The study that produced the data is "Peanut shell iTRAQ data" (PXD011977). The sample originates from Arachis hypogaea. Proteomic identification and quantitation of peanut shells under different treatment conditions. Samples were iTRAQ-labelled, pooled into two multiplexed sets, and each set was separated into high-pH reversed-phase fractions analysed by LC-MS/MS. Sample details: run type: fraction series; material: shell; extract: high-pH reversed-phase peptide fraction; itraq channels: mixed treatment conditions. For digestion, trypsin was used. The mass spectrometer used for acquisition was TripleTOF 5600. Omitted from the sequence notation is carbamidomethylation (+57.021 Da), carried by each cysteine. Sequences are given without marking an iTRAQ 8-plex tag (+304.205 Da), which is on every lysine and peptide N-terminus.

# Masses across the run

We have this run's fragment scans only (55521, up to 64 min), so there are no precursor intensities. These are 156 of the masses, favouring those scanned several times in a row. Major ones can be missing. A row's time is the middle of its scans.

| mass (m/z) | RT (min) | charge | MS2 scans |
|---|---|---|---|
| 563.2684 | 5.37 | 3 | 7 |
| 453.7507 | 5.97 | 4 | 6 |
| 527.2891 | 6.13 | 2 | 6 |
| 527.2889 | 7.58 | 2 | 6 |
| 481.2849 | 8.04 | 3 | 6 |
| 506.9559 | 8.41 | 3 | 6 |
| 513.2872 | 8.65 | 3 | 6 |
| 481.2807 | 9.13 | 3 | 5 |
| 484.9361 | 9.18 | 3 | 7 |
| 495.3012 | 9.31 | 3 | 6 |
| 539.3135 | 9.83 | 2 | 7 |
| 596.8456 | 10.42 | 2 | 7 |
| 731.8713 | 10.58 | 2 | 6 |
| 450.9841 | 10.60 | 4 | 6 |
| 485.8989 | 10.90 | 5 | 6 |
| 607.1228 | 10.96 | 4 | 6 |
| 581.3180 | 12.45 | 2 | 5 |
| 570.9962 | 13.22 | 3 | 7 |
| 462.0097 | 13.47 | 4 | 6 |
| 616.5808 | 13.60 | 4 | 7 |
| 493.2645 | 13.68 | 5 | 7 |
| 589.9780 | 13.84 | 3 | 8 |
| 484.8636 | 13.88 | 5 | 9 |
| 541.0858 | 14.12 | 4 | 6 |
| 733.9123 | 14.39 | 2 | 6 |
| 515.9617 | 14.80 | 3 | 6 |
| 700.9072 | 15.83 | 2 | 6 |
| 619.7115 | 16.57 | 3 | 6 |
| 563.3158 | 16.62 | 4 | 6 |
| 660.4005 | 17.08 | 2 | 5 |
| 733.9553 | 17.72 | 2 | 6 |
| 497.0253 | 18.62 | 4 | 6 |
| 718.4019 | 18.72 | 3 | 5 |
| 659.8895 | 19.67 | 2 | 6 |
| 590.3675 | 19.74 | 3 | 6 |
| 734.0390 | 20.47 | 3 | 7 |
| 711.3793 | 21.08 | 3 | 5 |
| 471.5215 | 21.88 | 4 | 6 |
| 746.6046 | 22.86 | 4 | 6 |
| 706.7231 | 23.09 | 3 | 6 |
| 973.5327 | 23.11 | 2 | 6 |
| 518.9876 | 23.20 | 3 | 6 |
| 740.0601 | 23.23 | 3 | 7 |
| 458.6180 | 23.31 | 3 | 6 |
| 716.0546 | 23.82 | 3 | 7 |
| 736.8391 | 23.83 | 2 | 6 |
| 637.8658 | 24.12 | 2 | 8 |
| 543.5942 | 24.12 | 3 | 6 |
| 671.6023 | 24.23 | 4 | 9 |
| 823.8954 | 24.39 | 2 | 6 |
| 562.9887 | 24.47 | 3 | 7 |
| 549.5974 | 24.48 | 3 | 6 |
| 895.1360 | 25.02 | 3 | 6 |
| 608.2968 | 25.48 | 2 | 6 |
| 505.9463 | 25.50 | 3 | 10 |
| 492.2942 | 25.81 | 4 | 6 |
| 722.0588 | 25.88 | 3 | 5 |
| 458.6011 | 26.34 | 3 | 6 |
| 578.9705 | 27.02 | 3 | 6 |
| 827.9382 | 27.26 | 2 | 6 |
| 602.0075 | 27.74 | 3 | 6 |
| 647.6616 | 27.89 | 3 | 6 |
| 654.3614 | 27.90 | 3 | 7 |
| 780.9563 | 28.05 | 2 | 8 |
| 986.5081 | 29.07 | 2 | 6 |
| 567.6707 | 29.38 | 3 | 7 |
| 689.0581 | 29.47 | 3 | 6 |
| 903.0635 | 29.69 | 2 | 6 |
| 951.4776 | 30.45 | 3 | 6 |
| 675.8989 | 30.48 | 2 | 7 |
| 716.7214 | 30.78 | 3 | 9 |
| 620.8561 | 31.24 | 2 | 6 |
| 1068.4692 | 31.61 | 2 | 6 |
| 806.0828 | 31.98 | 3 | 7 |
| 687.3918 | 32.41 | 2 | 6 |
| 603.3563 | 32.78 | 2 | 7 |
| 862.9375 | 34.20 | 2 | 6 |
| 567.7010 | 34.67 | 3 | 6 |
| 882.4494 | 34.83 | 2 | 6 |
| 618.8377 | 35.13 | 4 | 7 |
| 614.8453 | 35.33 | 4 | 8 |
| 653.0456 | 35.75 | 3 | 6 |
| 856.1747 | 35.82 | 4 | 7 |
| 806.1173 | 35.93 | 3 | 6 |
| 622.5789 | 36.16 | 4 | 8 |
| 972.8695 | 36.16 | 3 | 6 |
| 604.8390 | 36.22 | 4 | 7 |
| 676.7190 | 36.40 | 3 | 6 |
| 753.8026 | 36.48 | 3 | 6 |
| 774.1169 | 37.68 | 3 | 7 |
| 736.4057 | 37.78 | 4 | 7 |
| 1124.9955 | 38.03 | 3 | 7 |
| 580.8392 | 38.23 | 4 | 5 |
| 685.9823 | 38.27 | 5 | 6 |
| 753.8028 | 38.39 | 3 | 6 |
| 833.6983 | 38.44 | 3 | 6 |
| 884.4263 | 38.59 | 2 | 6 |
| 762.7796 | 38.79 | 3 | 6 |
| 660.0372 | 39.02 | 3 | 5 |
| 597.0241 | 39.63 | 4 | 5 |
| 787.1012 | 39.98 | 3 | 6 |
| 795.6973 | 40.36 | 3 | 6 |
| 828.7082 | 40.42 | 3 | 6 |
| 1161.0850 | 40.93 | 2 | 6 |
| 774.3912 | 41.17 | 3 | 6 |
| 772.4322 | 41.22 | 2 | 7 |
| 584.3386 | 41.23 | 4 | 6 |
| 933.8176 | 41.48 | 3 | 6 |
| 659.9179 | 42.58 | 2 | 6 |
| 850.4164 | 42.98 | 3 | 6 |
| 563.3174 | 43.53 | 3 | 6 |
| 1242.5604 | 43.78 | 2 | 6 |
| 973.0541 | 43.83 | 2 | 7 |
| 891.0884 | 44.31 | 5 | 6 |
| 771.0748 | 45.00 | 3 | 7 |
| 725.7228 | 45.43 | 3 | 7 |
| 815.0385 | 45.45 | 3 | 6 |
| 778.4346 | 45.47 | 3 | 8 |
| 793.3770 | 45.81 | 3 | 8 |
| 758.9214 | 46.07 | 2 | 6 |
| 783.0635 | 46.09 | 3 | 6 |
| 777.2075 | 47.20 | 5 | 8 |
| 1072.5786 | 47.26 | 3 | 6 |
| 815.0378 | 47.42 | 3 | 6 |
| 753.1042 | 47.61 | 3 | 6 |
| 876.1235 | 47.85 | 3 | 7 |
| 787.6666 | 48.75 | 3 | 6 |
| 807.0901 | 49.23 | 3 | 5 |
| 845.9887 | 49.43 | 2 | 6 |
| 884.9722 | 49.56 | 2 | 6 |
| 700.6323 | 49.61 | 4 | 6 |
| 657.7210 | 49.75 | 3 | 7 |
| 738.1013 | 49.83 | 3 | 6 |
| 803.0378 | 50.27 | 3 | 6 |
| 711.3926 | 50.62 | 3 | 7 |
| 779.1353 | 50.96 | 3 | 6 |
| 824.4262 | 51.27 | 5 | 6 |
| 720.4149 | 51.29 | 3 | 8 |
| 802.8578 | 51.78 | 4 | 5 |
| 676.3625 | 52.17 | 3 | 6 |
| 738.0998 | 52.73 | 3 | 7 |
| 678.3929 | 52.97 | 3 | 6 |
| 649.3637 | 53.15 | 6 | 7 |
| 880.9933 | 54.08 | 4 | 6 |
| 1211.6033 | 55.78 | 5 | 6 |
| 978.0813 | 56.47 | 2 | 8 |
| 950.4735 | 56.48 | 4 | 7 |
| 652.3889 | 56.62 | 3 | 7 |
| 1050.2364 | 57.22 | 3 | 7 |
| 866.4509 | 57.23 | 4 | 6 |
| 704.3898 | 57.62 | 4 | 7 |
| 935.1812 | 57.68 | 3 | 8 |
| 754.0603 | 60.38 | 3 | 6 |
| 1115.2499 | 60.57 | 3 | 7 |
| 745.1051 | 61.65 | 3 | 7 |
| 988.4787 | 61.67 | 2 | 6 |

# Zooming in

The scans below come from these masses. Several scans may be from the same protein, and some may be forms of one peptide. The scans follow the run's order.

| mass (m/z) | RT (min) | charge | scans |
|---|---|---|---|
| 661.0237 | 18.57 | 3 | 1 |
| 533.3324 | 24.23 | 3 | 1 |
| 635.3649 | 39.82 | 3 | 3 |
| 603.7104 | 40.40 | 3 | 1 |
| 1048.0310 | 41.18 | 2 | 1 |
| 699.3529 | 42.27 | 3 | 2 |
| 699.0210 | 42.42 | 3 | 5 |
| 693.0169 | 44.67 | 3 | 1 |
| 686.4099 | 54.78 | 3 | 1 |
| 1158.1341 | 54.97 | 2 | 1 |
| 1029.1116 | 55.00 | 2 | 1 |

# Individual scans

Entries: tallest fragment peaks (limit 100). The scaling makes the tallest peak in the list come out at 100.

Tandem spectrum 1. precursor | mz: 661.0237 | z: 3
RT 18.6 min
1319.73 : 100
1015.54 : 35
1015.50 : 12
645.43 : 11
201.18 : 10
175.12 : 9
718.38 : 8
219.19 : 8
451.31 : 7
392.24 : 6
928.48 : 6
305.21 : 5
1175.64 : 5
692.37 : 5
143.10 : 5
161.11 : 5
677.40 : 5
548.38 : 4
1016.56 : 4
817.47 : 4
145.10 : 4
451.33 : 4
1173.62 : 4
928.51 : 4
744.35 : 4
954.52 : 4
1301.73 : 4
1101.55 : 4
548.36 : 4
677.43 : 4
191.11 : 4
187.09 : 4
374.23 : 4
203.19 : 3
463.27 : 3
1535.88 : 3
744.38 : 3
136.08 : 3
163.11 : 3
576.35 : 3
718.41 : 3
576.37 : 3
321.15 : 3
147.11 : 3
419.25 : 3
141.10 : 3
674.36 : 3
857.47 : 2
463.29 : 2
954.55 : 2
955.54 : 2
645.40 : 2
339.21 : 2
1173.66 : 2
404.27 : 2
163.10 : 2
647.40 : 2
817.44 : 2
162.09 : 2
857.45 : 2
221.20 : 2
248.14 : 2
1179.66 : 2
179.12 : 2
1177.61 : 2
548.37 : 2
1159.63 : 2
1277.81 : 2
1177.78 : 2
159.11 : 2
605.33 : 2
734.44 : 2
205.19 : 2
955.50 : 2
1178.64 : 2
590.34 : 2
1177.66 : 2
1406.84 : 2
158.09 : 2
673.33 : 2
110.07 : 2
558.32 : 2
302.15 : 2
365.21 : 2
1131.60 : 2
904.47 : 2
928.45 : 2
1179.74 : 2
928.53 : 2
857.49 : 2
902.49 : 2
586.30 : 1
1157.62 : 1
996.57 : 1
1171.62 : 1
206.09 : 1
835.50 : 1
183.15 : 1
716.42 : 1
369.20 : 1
Fragment annotation: none made
Possible peptides: unknown

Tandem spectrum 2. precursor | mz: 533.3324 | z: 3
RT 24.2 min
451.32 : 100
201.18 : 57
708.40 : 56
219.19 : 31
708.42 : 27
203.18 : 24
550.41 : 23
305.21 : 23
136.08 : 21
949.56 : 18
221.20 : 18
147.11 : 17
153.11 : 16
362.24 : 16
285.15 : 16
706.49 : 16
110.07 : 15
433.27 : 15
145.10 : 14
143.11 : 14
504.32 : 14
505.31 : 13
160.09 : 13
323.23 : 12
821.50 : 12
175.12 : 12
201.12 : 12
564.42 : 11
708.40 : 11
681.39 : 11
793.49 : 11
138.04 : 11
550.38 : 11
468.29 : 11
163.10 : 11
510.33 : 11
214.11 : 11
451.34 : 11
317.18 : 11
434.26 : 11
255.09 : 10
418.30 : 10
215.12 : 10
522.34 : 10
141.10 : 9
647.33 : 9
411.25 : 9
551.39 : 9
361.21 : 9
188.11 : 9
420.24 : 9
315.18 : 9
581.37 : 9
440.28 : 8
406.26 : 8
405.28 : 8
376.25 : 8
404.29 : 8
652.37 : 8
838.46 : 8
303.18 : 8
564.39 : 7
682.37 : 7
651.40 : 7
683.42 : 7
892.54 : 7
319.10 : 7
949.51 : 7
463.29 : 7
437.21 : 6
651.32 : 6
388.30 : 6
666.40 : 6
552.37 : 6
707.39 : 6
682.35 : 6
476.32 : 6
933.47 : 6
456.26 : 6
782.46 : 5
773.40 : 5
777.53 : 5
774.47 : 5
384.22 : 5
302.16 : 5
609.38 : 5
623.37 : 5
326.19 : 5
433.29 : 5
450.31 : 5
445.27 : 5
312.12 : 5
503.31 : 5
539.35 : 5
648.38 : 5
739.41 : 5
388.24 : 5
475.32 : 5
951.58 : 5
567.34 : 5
Fragment annotation: 305.21 (tag ion); 362.24 (b1); 405.28 (a2); 433.27 (b2); 451.32 (y1); 476.32 (a3); 504.32 (b3); 550.38 (y2); 706.49 (y4); 708.40 (b5); 777.53 (y5); 821.50 (b6); 892.54 (b7); 949.56 (b8)
Possible peptides:
#1 GAAFGLAGVVK [0.99]
Protein: TOG domain-containing protein (Ahy_A06g027591, A0A445CP60)

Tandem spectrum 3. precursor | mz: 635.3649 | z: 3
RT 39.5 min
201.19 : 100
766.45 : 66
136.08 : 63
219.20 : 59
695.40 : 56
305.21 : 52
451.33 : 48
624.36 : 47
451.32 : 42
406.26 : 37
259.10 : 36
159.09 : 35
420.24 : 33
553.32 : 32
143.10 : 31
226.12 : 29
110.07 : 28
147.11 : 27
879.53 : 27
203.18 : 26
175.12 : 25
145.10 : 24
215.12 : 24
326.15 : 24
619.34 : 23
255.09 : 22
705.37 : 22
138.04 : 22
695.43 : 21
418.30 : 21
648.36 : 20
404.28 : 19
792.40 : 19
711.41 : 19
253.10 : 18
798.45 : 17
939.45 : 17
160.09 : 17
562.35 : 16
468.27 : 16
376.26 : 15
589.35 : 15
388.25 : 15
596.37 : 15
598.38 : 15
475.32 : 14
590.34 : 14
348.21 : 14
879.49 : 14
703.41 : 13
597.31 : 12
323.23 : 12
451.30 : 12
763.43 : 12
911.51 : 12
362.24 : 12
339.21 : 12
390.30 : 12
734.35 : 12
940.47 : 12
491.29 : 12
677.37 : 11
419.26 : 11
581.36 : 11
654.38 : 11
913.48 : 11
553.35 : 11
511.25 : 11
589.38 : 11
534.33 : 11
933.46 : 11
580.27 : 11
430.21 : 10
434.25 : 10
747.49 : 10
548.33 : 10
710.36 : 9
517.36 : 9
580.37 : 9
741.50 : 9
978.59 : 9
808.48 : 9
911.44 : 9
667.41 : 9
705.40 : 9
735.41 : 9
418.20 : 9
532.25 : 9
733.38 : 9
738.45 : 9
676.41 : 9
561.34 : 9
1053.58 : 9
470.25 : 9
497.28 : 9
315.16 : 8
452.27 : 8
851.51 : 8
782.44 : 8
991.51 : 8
Fragment annotation: 305.21 (tag ion); 406.26 (b1); 451.32 (y1); 553.32 (b2); 562.35 (y2-H2O); 596.37 (a3); 624.36 (b3); 667.41 (a4); 695.40 (b4); 711.41 (y3); 738.45 (a5); 766.45 (b5); 798.45 (y4); 879.53 (b6); 978.59 (b7)
Possible peptides:
#1 TFAAALVQSMEK [0.99]
Protein: TOG domain-containing protein (Ahy_A06g027591, A0A445CP60)

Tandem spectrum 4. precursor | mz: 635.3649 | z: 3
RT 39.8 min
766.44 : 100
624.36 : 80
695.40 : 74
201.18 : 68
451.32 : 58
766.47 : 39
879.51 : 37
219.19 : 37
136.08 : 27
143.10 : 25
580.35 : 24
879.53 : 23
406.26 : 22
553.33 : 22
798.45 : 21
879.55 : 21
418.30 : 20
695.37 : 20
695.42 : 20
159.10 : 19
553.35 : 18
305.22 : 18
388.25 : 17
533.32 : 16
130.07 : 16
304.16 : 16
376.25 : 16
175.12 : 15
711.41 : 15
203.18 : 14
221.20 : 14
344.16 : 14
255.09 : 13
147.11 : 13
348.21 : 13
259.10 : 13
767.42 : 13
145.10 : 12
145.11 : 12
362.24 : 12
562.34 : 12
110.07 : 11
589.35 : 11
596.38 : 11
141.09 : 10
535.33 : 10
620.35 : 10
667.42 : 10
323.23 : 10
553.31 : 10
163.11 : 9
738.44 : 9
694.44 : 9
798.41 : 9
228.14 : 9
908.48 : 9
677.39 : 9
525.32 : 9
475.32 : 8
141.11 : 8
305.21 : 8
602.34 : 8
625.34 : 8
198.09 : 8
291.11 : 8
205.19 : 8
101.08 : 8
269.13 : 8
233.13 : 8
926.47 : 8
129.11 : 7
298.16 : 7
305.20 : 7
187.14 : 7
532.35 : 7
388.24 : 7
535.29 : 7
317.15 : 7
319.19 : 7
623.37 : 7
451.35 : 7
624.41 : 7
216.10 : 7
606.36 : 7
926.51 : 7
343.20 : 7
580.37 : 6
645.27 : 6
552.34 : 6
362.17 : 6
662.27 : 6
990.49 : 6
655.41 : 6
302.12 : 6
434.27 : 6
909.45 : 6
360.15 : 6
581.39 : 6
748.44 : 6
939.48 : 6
The same precursor as scan 3 and at about the same time. The peaks in common include scan 3's b1, b2, b3, b4, b5, b6, y1 and y3.
Fragment annotation: 305.22 (tag ion); 406.26 (b1); 451.32 (y1); 525.32 (a2); 553.33 (b2); 562.34 (y2-H2O); 580.37 (y2); 596.38 (a3); 606.36 (b3-H2O); 624.36 (b3); 677.39 (b4-H2O); 695.40 (b4); 711.41 (y3); 748.44 (b5-H2O); 766.44 (b5); 879.53 (b6); 908.48 (y5-H2O); 909.45 (y5-NH3); 926.51 (y5)
Possible peptides:
#1 TFAAALVQSMEK [0.99]
Protein: TOG domain-containing protein (Ahy_A06g027591, A0A445CP60)

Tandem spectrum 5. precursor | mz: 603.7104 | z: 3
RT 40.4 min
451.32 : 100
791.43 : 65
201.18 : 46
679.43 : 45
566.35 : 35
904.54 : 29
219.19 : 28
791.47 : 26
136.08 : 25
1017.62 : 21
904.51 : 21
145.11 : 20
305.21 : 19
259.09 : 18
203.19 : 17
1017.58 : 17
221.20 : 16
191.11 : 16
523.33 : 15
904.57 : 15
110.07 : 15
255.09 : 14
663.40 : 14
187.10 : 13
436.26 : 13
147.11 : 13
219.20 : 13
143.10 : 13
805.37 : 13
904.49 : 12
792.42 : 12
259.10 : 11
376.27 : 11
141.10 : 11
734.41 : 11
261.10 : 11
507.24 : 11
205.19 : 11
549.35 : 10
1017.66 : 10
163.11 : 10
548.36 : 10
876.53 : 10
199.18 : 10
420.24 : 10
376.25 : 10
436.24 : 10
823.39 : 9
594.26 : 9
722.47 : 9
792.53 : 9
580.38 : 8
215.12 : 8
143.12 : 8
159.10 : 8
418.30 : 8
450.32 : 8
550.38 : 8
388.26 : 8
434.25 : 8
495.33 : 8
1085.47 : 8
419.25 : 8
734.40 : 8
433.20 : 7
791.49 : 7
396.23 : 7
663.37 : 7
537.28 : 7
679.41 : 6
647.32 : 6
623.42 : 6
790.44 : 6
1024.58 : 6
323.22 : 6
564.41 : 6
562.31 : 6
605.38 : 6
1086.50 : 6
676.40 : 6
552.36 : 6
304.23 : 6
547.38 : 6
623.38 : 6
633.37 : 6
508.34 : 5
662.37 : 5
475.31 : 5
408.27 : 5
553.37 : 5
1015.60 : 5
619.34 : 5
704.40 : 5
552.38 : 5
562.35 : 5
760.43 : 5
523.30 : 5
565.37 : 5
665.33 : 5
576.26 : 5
Fragment annotation: 305.21 (tag ion); 436.26 (b1); 451.32 (y1); 549.35 (b2); 565.37 (y8-NH3^2+); 566.35 (y2); 663.37 (b3); 679.43 (y3); 734.41 (b4); 791.43 (b5); 792.53 (y4); 876.53 (a6); 904.51 (b6); 1017.62 (b7)
Possible peptides:
#1 MINAGILIIDK [0.99]
Protein: TOG domain-containing protein (Ahy_A06g027591, A0A445CP60)

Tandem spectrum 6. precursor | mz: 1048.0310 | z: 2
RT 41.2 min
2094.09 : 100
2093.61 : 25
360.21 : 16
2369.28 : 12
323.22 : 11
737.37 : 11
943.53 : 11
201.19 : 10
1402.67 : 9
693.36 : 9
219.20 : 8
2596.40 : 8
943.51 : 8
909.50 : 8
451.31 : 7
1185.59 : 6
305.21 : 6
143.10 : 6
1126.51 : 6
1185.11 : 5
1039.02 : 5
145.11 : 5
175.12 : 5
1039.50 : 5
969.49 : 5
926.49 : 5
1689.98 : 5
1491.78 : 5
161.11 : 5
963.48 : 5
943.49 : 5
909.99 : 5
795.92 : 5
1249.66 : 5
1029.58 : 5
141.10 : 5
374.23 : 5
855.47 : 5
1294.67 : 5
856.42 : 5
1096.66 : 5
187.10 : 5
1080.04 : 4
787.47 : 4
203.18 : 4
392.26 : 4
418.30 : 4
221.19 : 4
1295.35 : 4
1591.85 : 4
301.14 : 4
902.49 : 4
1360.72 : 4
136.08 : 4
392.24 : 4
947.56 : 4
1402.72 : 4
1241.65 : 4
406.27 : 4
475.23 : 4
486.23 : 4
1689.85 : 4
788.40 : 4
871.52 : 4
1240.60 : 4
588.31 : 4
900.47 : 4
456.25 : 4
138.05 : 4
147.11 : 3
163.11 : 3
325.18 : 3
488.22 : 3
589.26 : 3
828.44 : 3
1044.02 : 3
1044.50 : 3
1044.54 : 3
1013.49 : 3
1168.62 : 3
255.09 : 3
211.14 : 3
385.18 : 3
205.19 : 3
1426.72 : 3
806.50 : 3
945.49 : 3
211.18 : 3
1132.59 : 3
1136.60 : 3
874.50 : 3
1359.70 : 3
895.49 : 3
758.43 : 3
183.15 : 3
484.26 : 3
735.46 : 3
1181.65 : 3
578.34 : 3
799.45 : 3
Fragment annotation: 136.08 (imm Y); 360.21 (y3); 392.24 (b1); 475.23 (y4); 578.34 (b3); 588.31 (y5); 693.36 (b4); 828.44 (a5); 856.42 (b5); 963.48 (y8); 1039.02 (precursor-H2O^2+); 1039.50 (precursor-NH3^2+); 1126.51 (y9); 1132.59 (b7); 1402.67 (y11)
Possible peptides:
#1 SVSDYLYNNFLN[Deamidated]GQR [0.55]
#2 SVSDYLYNNFLNGQ[Deamidated]R [0.10]
The peaks do not settle the modification site.
Protein: Acidic endochitinase (DS421_19g668200, A0A6B9VCC1), if the peptide is right

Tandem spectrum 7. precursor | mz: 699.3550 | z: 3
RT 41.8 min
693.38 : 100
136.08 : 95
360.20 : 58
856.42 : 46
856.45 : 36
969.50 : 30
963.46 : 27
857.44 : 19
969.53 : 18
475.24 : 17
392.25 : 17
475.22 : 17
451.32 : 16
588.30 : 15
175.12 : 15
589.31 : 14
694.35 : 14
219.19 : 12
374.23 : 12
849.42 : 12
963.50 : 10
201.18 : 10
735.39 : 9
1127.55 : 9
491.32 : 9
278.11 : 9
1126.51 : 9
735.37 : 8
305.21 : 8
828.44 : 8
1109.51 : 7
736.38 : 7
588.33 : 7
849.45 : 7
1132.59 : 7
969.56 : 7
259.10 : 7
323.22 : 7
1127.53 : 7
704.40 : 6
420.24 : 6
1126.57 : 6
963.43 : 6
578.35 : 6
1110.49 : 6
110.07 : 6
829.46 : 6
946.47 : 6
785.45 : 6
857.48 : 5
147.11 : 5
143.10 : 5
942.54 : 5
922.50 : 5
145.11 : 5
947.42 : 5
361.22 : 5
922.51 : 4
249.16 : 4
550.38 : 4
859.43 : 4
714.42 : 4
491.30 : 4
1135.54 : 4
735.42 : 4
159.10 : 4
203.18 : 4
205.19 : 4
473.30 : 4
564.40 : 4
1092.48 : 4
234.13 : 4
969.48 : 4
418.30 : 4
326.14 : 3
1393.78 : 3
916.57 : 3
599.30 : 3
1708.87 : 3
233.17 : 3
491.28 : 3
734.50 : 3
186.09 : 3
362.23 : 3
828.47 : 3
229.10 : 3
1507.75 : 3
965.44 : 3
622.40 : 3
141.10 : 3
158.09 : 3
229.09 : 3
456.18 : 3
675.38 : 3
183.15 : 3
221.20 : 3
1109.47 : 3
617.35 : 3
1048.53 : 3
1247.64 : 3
Fragment annotation: 136.08 (imm Y); 158.09 (y1-NH3); 175.12 (y1); 278.11 (internal-YN); 305.21 (tag ion); 360.20 (y3); 392.25 (b1); 473.30 (b2-H2O); 578.35 (b3); 588.30 (y5); 693.38 (b4); 735.37 (y6); 849.42 (y7); 856.42 (b5); 963.46 (y8); 969.53 (b6); 1109.51 (y9-NH3); 1126.51 (y9); 1132.59 (b7); 1507.75 (b10)
Possible peptides:
#1 SVSDYLYNNFLN[Deamidated]GQR as its M+1 isotope [0.90]
Protein: Acidic endochitinase (DS421_19g668200, A0A6B9VCC1)

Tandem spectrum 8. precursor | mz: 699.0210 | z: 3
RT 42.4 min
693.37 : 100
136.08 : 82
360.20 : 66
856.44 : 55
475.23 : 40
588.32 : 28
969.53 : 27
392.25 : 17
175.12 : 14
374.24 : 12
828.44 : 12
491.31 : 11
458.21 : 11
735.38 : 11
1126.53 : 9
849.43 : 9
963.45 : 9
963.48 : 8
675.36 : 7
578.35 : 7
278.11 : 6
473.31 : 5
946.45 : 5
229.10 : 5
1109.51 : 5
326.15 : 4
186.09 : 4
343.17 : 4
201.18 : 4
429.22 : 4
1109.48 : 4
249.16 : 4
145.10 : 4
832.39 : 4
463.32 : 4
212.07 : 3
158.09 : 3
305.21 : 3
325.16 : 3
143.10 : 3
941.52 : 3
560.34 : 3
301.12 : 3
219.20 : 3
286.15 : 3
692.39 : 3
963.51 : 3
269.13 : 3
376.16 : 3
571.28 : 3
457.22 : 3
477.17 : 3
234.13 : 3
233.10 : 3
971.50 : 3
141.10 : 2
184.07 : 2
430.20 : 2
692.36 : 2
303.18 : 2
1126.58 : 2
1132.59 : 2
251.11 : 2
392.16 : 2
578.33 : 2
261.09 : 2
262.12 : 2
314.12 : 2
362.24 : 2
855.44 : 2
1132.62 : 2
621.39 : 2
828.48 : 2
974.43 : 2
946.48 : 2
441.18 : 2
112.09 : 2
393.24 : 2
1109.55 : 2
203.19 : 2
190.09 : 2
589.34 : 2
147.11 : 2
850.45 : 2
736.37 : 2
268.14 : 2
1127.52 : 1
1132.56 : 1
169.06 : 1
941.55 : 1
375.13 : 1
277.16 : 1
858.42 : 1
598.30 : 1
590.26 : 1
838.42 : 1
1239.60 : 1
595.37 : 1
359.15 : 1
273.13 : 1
Fragment annotation: 136.08 (imm Y); 158.09 (y1-NH3); 175.12 (y1); 186.09 (internal-GQ); 229.10 (internal-NN); 249.16 (internal-YL-CO); 262.12 (internal-NF); 277.16 (internal-YL); 278.11 (internal-YN); 286.15 (y2-NH3); 301.12 (internal-N[Deamidated]GQ); 303.18 (y2); 305.21 (tag ion); 343.17 (y3-NH3); 360.20 (y3); 376.16 (internal-NNF); 392.16 (internal-YNN); 392.25 (b1); 457.22 (y4-H2O); 458.21 (y4-NH3); 463.32 (a2); 473.31 (b2-H2O); 475.23 (y4); 491.31 (b2); 560.34 (b3-H2O); 571.28 (y5-NH3); 578.35 (b3); 588.32 (y5); 675.36 (b4-H2O); 693.37 (b4); 735.38 (y6); 828.44 (a5); 832.39 (y7-NH3); 838.42 (b5-H2O); 849.43 (y7); 856.44 (b5); 946.45 (y8-NH3); 963.45 (y8); 969.53 (b6); 1109.51 (y9-NH3); 1126.53 (y9); 1132.59 (b7); 1239.60 (y10)
Possible peptides:
#1 SVSDYLYNNFLN[Deamidated]GQR [0.99]
Protein: Acidic endochitinase (DS421_19g668200, A0A6B9VCC1)

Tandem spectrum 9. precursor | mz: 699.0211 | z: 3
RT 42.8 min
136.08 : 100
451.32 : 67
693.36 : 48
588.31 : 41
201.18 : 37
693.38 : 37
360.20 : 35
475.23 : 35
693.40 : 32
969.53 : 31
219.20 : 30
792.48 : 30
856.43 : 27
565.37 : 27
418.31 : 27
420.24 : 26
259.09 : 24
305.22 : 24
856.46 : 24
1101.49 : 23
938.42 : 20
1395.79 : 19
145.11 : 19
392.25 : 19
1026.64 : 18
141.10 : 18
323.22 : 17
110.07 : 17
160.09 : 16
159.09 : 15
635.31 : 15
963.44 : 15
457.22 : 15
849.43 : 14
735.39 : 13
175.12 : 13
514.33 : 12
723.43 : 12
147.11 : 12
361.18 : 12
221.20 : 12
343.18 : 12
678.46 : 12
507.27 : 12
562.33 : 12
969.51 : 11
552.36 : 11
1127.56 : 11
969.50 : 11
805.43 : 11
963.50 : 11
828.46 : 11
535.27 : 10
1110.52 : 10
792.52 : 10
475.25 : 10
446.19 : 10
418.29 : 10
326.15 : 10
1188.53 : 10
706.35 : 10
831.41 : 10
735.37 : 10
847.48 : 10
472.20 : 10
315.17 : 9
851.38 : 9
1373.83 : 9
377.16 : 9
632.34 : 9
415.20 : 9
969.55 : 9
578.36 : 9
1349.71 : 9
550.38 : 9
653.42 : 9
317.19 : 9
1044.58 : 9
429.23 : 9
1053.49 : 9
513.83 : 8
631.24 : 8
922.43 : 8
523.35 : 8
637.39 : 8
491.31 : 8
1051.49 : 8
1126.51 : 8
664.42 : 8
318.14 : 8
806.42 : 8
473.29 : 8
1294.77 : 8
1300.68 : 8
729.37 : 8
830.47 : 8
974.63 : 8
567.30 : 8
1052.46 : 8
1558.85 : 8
The same precursor as scan 8 and at about the same time. Recurring here: that scan's y1, y3, y4, y5, y6, y7, y8 and y9.
Fragment annotation: 136.08 (imm Y); 175.12 (y1); 360.20 (y3); 392.25 (b1); 475.23 (y4); 491.31 (b2); 588.31 (y5); 693.36 (precursor-NH3^3+); 693.38 (b4); 735.37 (y6); 849.43 (y7); 856.43 (b5); 963.44 (y8); 969.53 (b6); 1126.51 (y9)
Possible peptides:
#1 SVSDYLYNNFLN[Deamidated]GQR [0.98]
Protein: Acidic endochitinase (DS421_19g668200, A0A6B9VCC1)

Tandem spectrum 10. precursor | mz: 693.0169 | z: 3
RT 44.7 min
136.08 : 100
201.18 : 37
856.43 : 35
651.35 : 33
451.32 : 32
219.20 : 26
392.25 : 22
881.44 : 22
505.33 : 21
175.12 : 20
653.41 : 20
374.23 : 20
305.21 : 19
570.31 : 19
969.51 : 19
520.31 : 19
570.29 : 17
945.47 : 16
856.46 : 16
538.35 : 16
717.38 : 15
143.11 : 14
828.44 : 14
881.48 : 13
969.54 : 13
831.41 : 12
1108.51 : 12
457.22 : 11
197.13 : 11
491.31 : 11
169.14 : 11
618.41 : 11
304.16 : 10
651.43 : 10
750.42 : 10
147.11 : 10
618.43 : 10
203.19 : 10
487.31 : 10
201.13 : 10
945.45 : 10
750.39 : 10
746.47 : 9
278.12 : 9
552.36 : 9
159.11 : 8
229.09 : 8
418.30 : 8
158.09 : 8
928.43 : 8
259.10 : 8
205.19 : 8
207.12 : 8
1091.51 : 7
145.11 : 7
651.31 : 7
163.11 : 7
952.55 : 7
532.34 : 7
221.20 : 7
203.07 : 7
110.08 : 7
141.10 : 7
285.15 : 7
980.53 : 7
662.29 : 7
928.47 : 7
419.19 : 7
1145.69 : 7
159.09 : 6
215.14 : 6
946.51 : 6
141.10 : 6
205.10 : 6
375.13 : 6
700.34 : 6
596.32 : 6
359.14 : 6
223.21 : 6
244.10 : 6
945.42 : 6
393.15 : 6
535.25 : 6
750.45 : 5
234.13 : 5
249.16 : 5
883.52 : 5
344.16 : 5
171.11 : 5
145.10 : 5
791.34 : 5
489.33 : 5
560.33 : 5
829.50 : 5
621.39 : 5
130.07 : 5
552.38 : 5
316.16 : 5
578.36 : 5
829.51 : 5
Fragment annotation: 136.08 (imm Y); 158.09 (y1-NH3); 175.12 (y1); 305.21 (tag ion); 392.25 (b1); 457.22 (y4); 491.31 (b2); 560.33 (b3-H2O); 570.31 (y5); 700.34 (y6-NH3); 717.38 (y6); 828.44 (a5); 831.41 (y7); 856.43 (b5); 928.43 (y8-NH3); 945.45 (y8); 969.51 (b6); 1091.51 (y9-NH3); 1108.51 (y9)
Possible peptides:
#1 SVSDYLYNNFLN[Ammonia-loss]GQR [0.45]
#2 SVSDYLYNNFLNGQ[Ammonia-loss]R [0.25]
The peaks do not settle the modification site.
Protein: Acidic endochitinase (DS421_19g668200, A0A6B9VCC1), if the peptide is right

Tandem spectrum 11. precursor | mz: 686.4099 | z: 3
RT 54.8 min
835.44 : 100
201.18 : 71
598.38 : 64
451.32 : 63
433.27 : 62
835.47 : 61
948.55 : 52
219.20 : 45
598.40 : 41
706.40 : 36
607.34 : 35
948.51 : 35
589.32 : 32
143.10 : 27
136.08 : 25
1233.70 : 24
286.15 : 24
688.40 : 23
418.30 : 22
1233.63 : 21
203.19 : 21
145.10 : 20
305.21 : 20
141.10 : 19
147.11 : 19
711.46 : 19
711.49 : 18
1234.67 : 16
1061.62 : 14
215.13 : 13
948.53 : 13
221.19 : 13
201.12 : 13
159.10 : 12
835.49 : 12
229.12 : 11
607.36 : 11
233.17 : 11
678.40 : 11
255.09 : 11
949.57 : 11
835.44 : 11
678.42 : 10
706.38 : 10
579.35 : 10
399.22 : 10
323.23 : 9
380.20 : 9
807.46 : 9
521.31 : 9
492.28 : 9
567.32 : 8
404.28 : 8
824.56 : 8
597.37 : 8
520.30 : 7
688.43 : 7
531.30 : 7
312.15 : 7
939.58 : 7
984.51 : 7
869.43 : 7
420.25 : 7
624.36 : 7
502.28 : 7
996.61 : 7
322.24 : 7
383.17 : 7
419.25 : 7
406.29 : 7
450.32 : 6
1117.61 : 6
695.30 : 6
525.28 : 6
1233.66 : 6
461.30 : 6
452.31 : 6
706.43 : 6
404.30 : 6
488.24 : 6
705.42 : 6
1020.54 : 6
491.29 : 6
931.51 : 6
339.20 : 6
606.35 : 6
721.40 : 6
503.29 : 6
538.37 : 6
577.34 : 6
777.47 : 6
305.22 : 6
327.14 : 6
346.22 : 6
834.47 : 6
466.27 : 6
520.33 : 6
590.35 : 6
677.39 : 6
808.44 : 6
Fragment annotation: 399.22 (internal-LLGD); 433.27 (b1); 451.32 (y1); 461.30 (y5-H2O^2+); 520.30 (b2); 579.35 (a3); 589.32 (b3-H2O); 598.38 (y2); 607.34 (b3); 688.40 (b4-H2O); 706.40 (b4); 711.46 (y3); 807.46 (a5); 824.56 (y4); 835.44 (b5); 931.51 (b6-NH3); 939.58 (y5); 948.53 (b6); 996.61 (y6); 1061.62 (b7); 1233.66 (b9)
Possible peptides:
#1 QSSVELLGDLLFK [0.99]
Protein: TOG domain-containing protein (Ahy_A06g027591, A0A445CP60)

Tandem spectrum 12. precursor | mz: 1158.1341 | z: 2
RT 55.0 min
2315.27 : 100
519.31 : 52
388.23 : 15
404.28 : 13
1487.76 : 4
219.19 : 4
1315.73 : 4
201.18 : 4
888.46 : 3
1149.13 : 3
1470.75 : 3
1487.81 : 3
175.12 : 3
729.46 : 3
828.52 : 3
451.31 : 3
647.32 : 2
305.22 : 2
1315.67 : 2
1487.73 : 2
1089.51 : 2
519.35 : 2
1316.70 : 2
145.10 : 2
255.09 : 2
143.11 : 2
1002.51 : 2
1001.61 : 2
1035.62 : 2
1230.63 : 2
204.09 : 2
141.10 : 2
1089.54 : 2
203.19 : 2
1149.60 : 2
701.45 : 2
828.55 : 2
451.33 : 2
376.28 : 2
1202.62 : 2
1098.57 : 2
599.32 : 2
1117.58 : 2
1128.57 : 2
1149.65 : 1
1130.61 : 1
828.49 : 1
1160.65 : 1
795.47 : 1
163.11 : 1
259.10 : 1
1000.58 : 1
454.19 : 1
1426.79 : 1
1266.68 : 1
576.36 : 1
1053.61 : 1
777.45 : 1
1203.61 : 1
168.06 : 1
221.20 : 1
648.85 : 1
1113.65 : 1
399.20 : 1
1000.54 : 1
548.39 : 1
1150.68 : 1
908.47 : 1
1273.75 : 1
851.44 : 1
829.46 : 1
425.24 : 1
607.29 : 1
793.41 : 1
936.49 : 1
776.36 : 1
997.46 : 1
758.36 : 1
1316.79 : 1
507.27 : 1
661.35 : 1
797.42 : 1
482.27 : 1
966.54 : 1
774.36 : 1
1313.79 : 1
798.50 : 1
Fragment annotation: 175.12 (y1); 305.22 (tag ion); 376.28 (a1); 388.23 (y4); 404.28 (b1); 425.24 (internal-DPLV); 519.31 (b2); 647.32 (y7); 729.46 (b4); 828.52 (b5); 888.46 (y9); 1000.54 (b7); 1002.51 (y10); 1089.54 (y11); 1113.65 (b8); 1149.13 (precursor-H2O^2+); 1149.60 (precursor-NH3^2+); 1202.62 (y12); 1313.79 (b10); 1315.73 (y13); 1470.75 (y15-NH3); 1487.73 (y15); 2315.27 (precursor)
Possible peptides:
#1 VDPLVGDLLSNLQGSDGGVR [0.99]
Protein: TOG domain-containing protein (Ahy_A06g027591, A0A445CP60)

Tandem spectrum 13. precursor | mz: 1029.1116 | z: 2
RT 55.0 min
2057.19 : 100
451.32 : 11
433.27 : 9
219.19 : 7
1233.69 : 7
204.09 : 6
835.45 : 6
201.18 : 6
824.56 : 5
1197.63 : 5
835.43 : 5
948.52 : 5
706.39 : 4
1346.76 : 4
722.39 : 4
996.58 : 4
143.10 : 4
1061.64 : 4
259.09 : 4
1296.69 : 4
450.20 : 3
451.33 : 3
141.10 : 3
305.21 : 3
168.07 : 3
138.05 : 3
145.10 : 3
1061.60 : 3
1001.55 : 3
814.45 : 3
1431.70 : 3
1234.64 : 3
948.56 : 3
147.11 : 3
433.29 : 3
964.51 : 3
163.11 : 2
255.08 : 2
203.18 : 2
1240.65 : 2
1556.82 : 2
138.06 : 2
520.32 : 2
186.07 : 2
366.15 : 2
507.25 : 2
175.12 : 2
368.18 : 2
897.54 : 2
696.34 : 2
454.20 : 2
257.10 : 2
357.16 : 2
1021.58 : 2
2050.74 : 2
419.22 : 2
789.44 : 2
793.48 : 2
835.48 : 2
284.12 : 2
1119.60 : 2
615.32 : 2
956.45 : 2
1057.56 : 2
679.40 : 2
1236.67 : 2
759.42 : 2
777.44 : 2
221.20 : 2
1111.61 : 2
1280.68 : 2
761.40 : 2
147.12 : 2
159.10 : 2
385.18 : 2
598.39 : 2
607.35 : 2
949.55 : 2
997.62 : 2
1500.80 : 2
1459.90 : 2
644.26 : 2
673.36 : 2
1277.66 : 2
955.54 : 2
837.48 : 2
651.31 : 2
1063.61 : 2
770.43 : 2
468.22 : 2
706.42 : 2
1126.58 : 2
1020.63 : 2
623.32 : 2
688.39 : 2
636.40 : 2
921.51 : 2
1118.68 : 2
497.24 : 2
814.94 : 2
Same neutral mass as scan 11, at another charge and at about the same time. Recurring here: scan 11's b3, b5, b6, b7, b9, y1, y2 and y4.
Fragment annotation: 433.27 (b1); 451.32 (y1); 598.39 (y2); 607.35 (b3); 688.39 (b4-H2O); 824.56 (y4); 835.45 (b5); 948.52 (b6); 1061.60 (b7); 1233.69 (b9); 1346.76 (b10)
Possible peptides:
#1 QSSVELLGDLLFK [0.90]
Protein: TOG domain-containing protein (Ahy_A06g027591, A0A445CP60)

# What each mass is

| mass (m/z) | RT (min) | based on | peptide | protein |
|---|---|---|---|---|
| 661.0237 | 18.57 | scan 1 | unlabelled | - |
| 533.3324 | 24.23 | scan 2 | GAAFGLAGVVK | TOG domain-containing protein (A0A445CP60) |
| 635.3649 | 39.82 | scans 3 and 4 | TFAAALVQSMEK | TOG domain-containing protein (A0A445CP60) |
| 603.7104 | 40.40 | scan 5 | MINAGILIIDK | TOG domain-containing protein (A0A445CP60) |
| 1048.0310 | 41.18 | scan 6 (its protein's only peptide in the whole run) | SVSDYLYNNFLN[Deamidated]GQR (uncertain) | Acidic endochitinase (A0A6B9VCC1), if the peptide is right (rests on one peptide) |
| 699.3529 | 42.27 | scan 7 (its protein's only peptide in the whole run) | SVSDYLYNNFLN[Deamidated]GQR as its M+1 isotope | Acidic endochitinase (A0A6B9VCC1) (rests on one peptide) |
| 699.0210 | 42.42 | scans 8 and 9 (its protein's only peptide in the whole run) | SVSDYLYNNFLN[Deamidated]GQR | Acidic endochitinase (A0A6B9VCC1) (rests on one peptide) |
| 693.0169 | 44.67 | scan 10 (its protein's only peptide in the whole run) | SVSDYLYNNFLN[Ammonia-loss]GQR (only a guess) | Acidic endochitinase (A0A6B9VCC1), if the peptide is right (rests on one peptide) |
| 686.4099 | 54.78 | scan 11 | QSSVELLGDLLFK | TOG domain-containing protein (A0A445CP60) |
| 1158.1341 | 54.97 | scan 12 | VDPLVGDLLSNLQGSDGGVR | TOG domain-containing protein (A0A445CP60) |
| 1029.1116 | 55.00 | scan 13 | QSSVELLGDLLFK | TOG domain-containing protein (A0A445CP60) |

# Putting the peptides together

- Scans 2, 3, 4, 5, 11, 12 and 13: 5 peptides of TOG domain-containing protein (Ahy_A06g027591, A0A445CP60). These scans cover residues 86-97, 1268-1278, 1389-1399, 1826-1838 and 2380-2399 of its 2713 residues.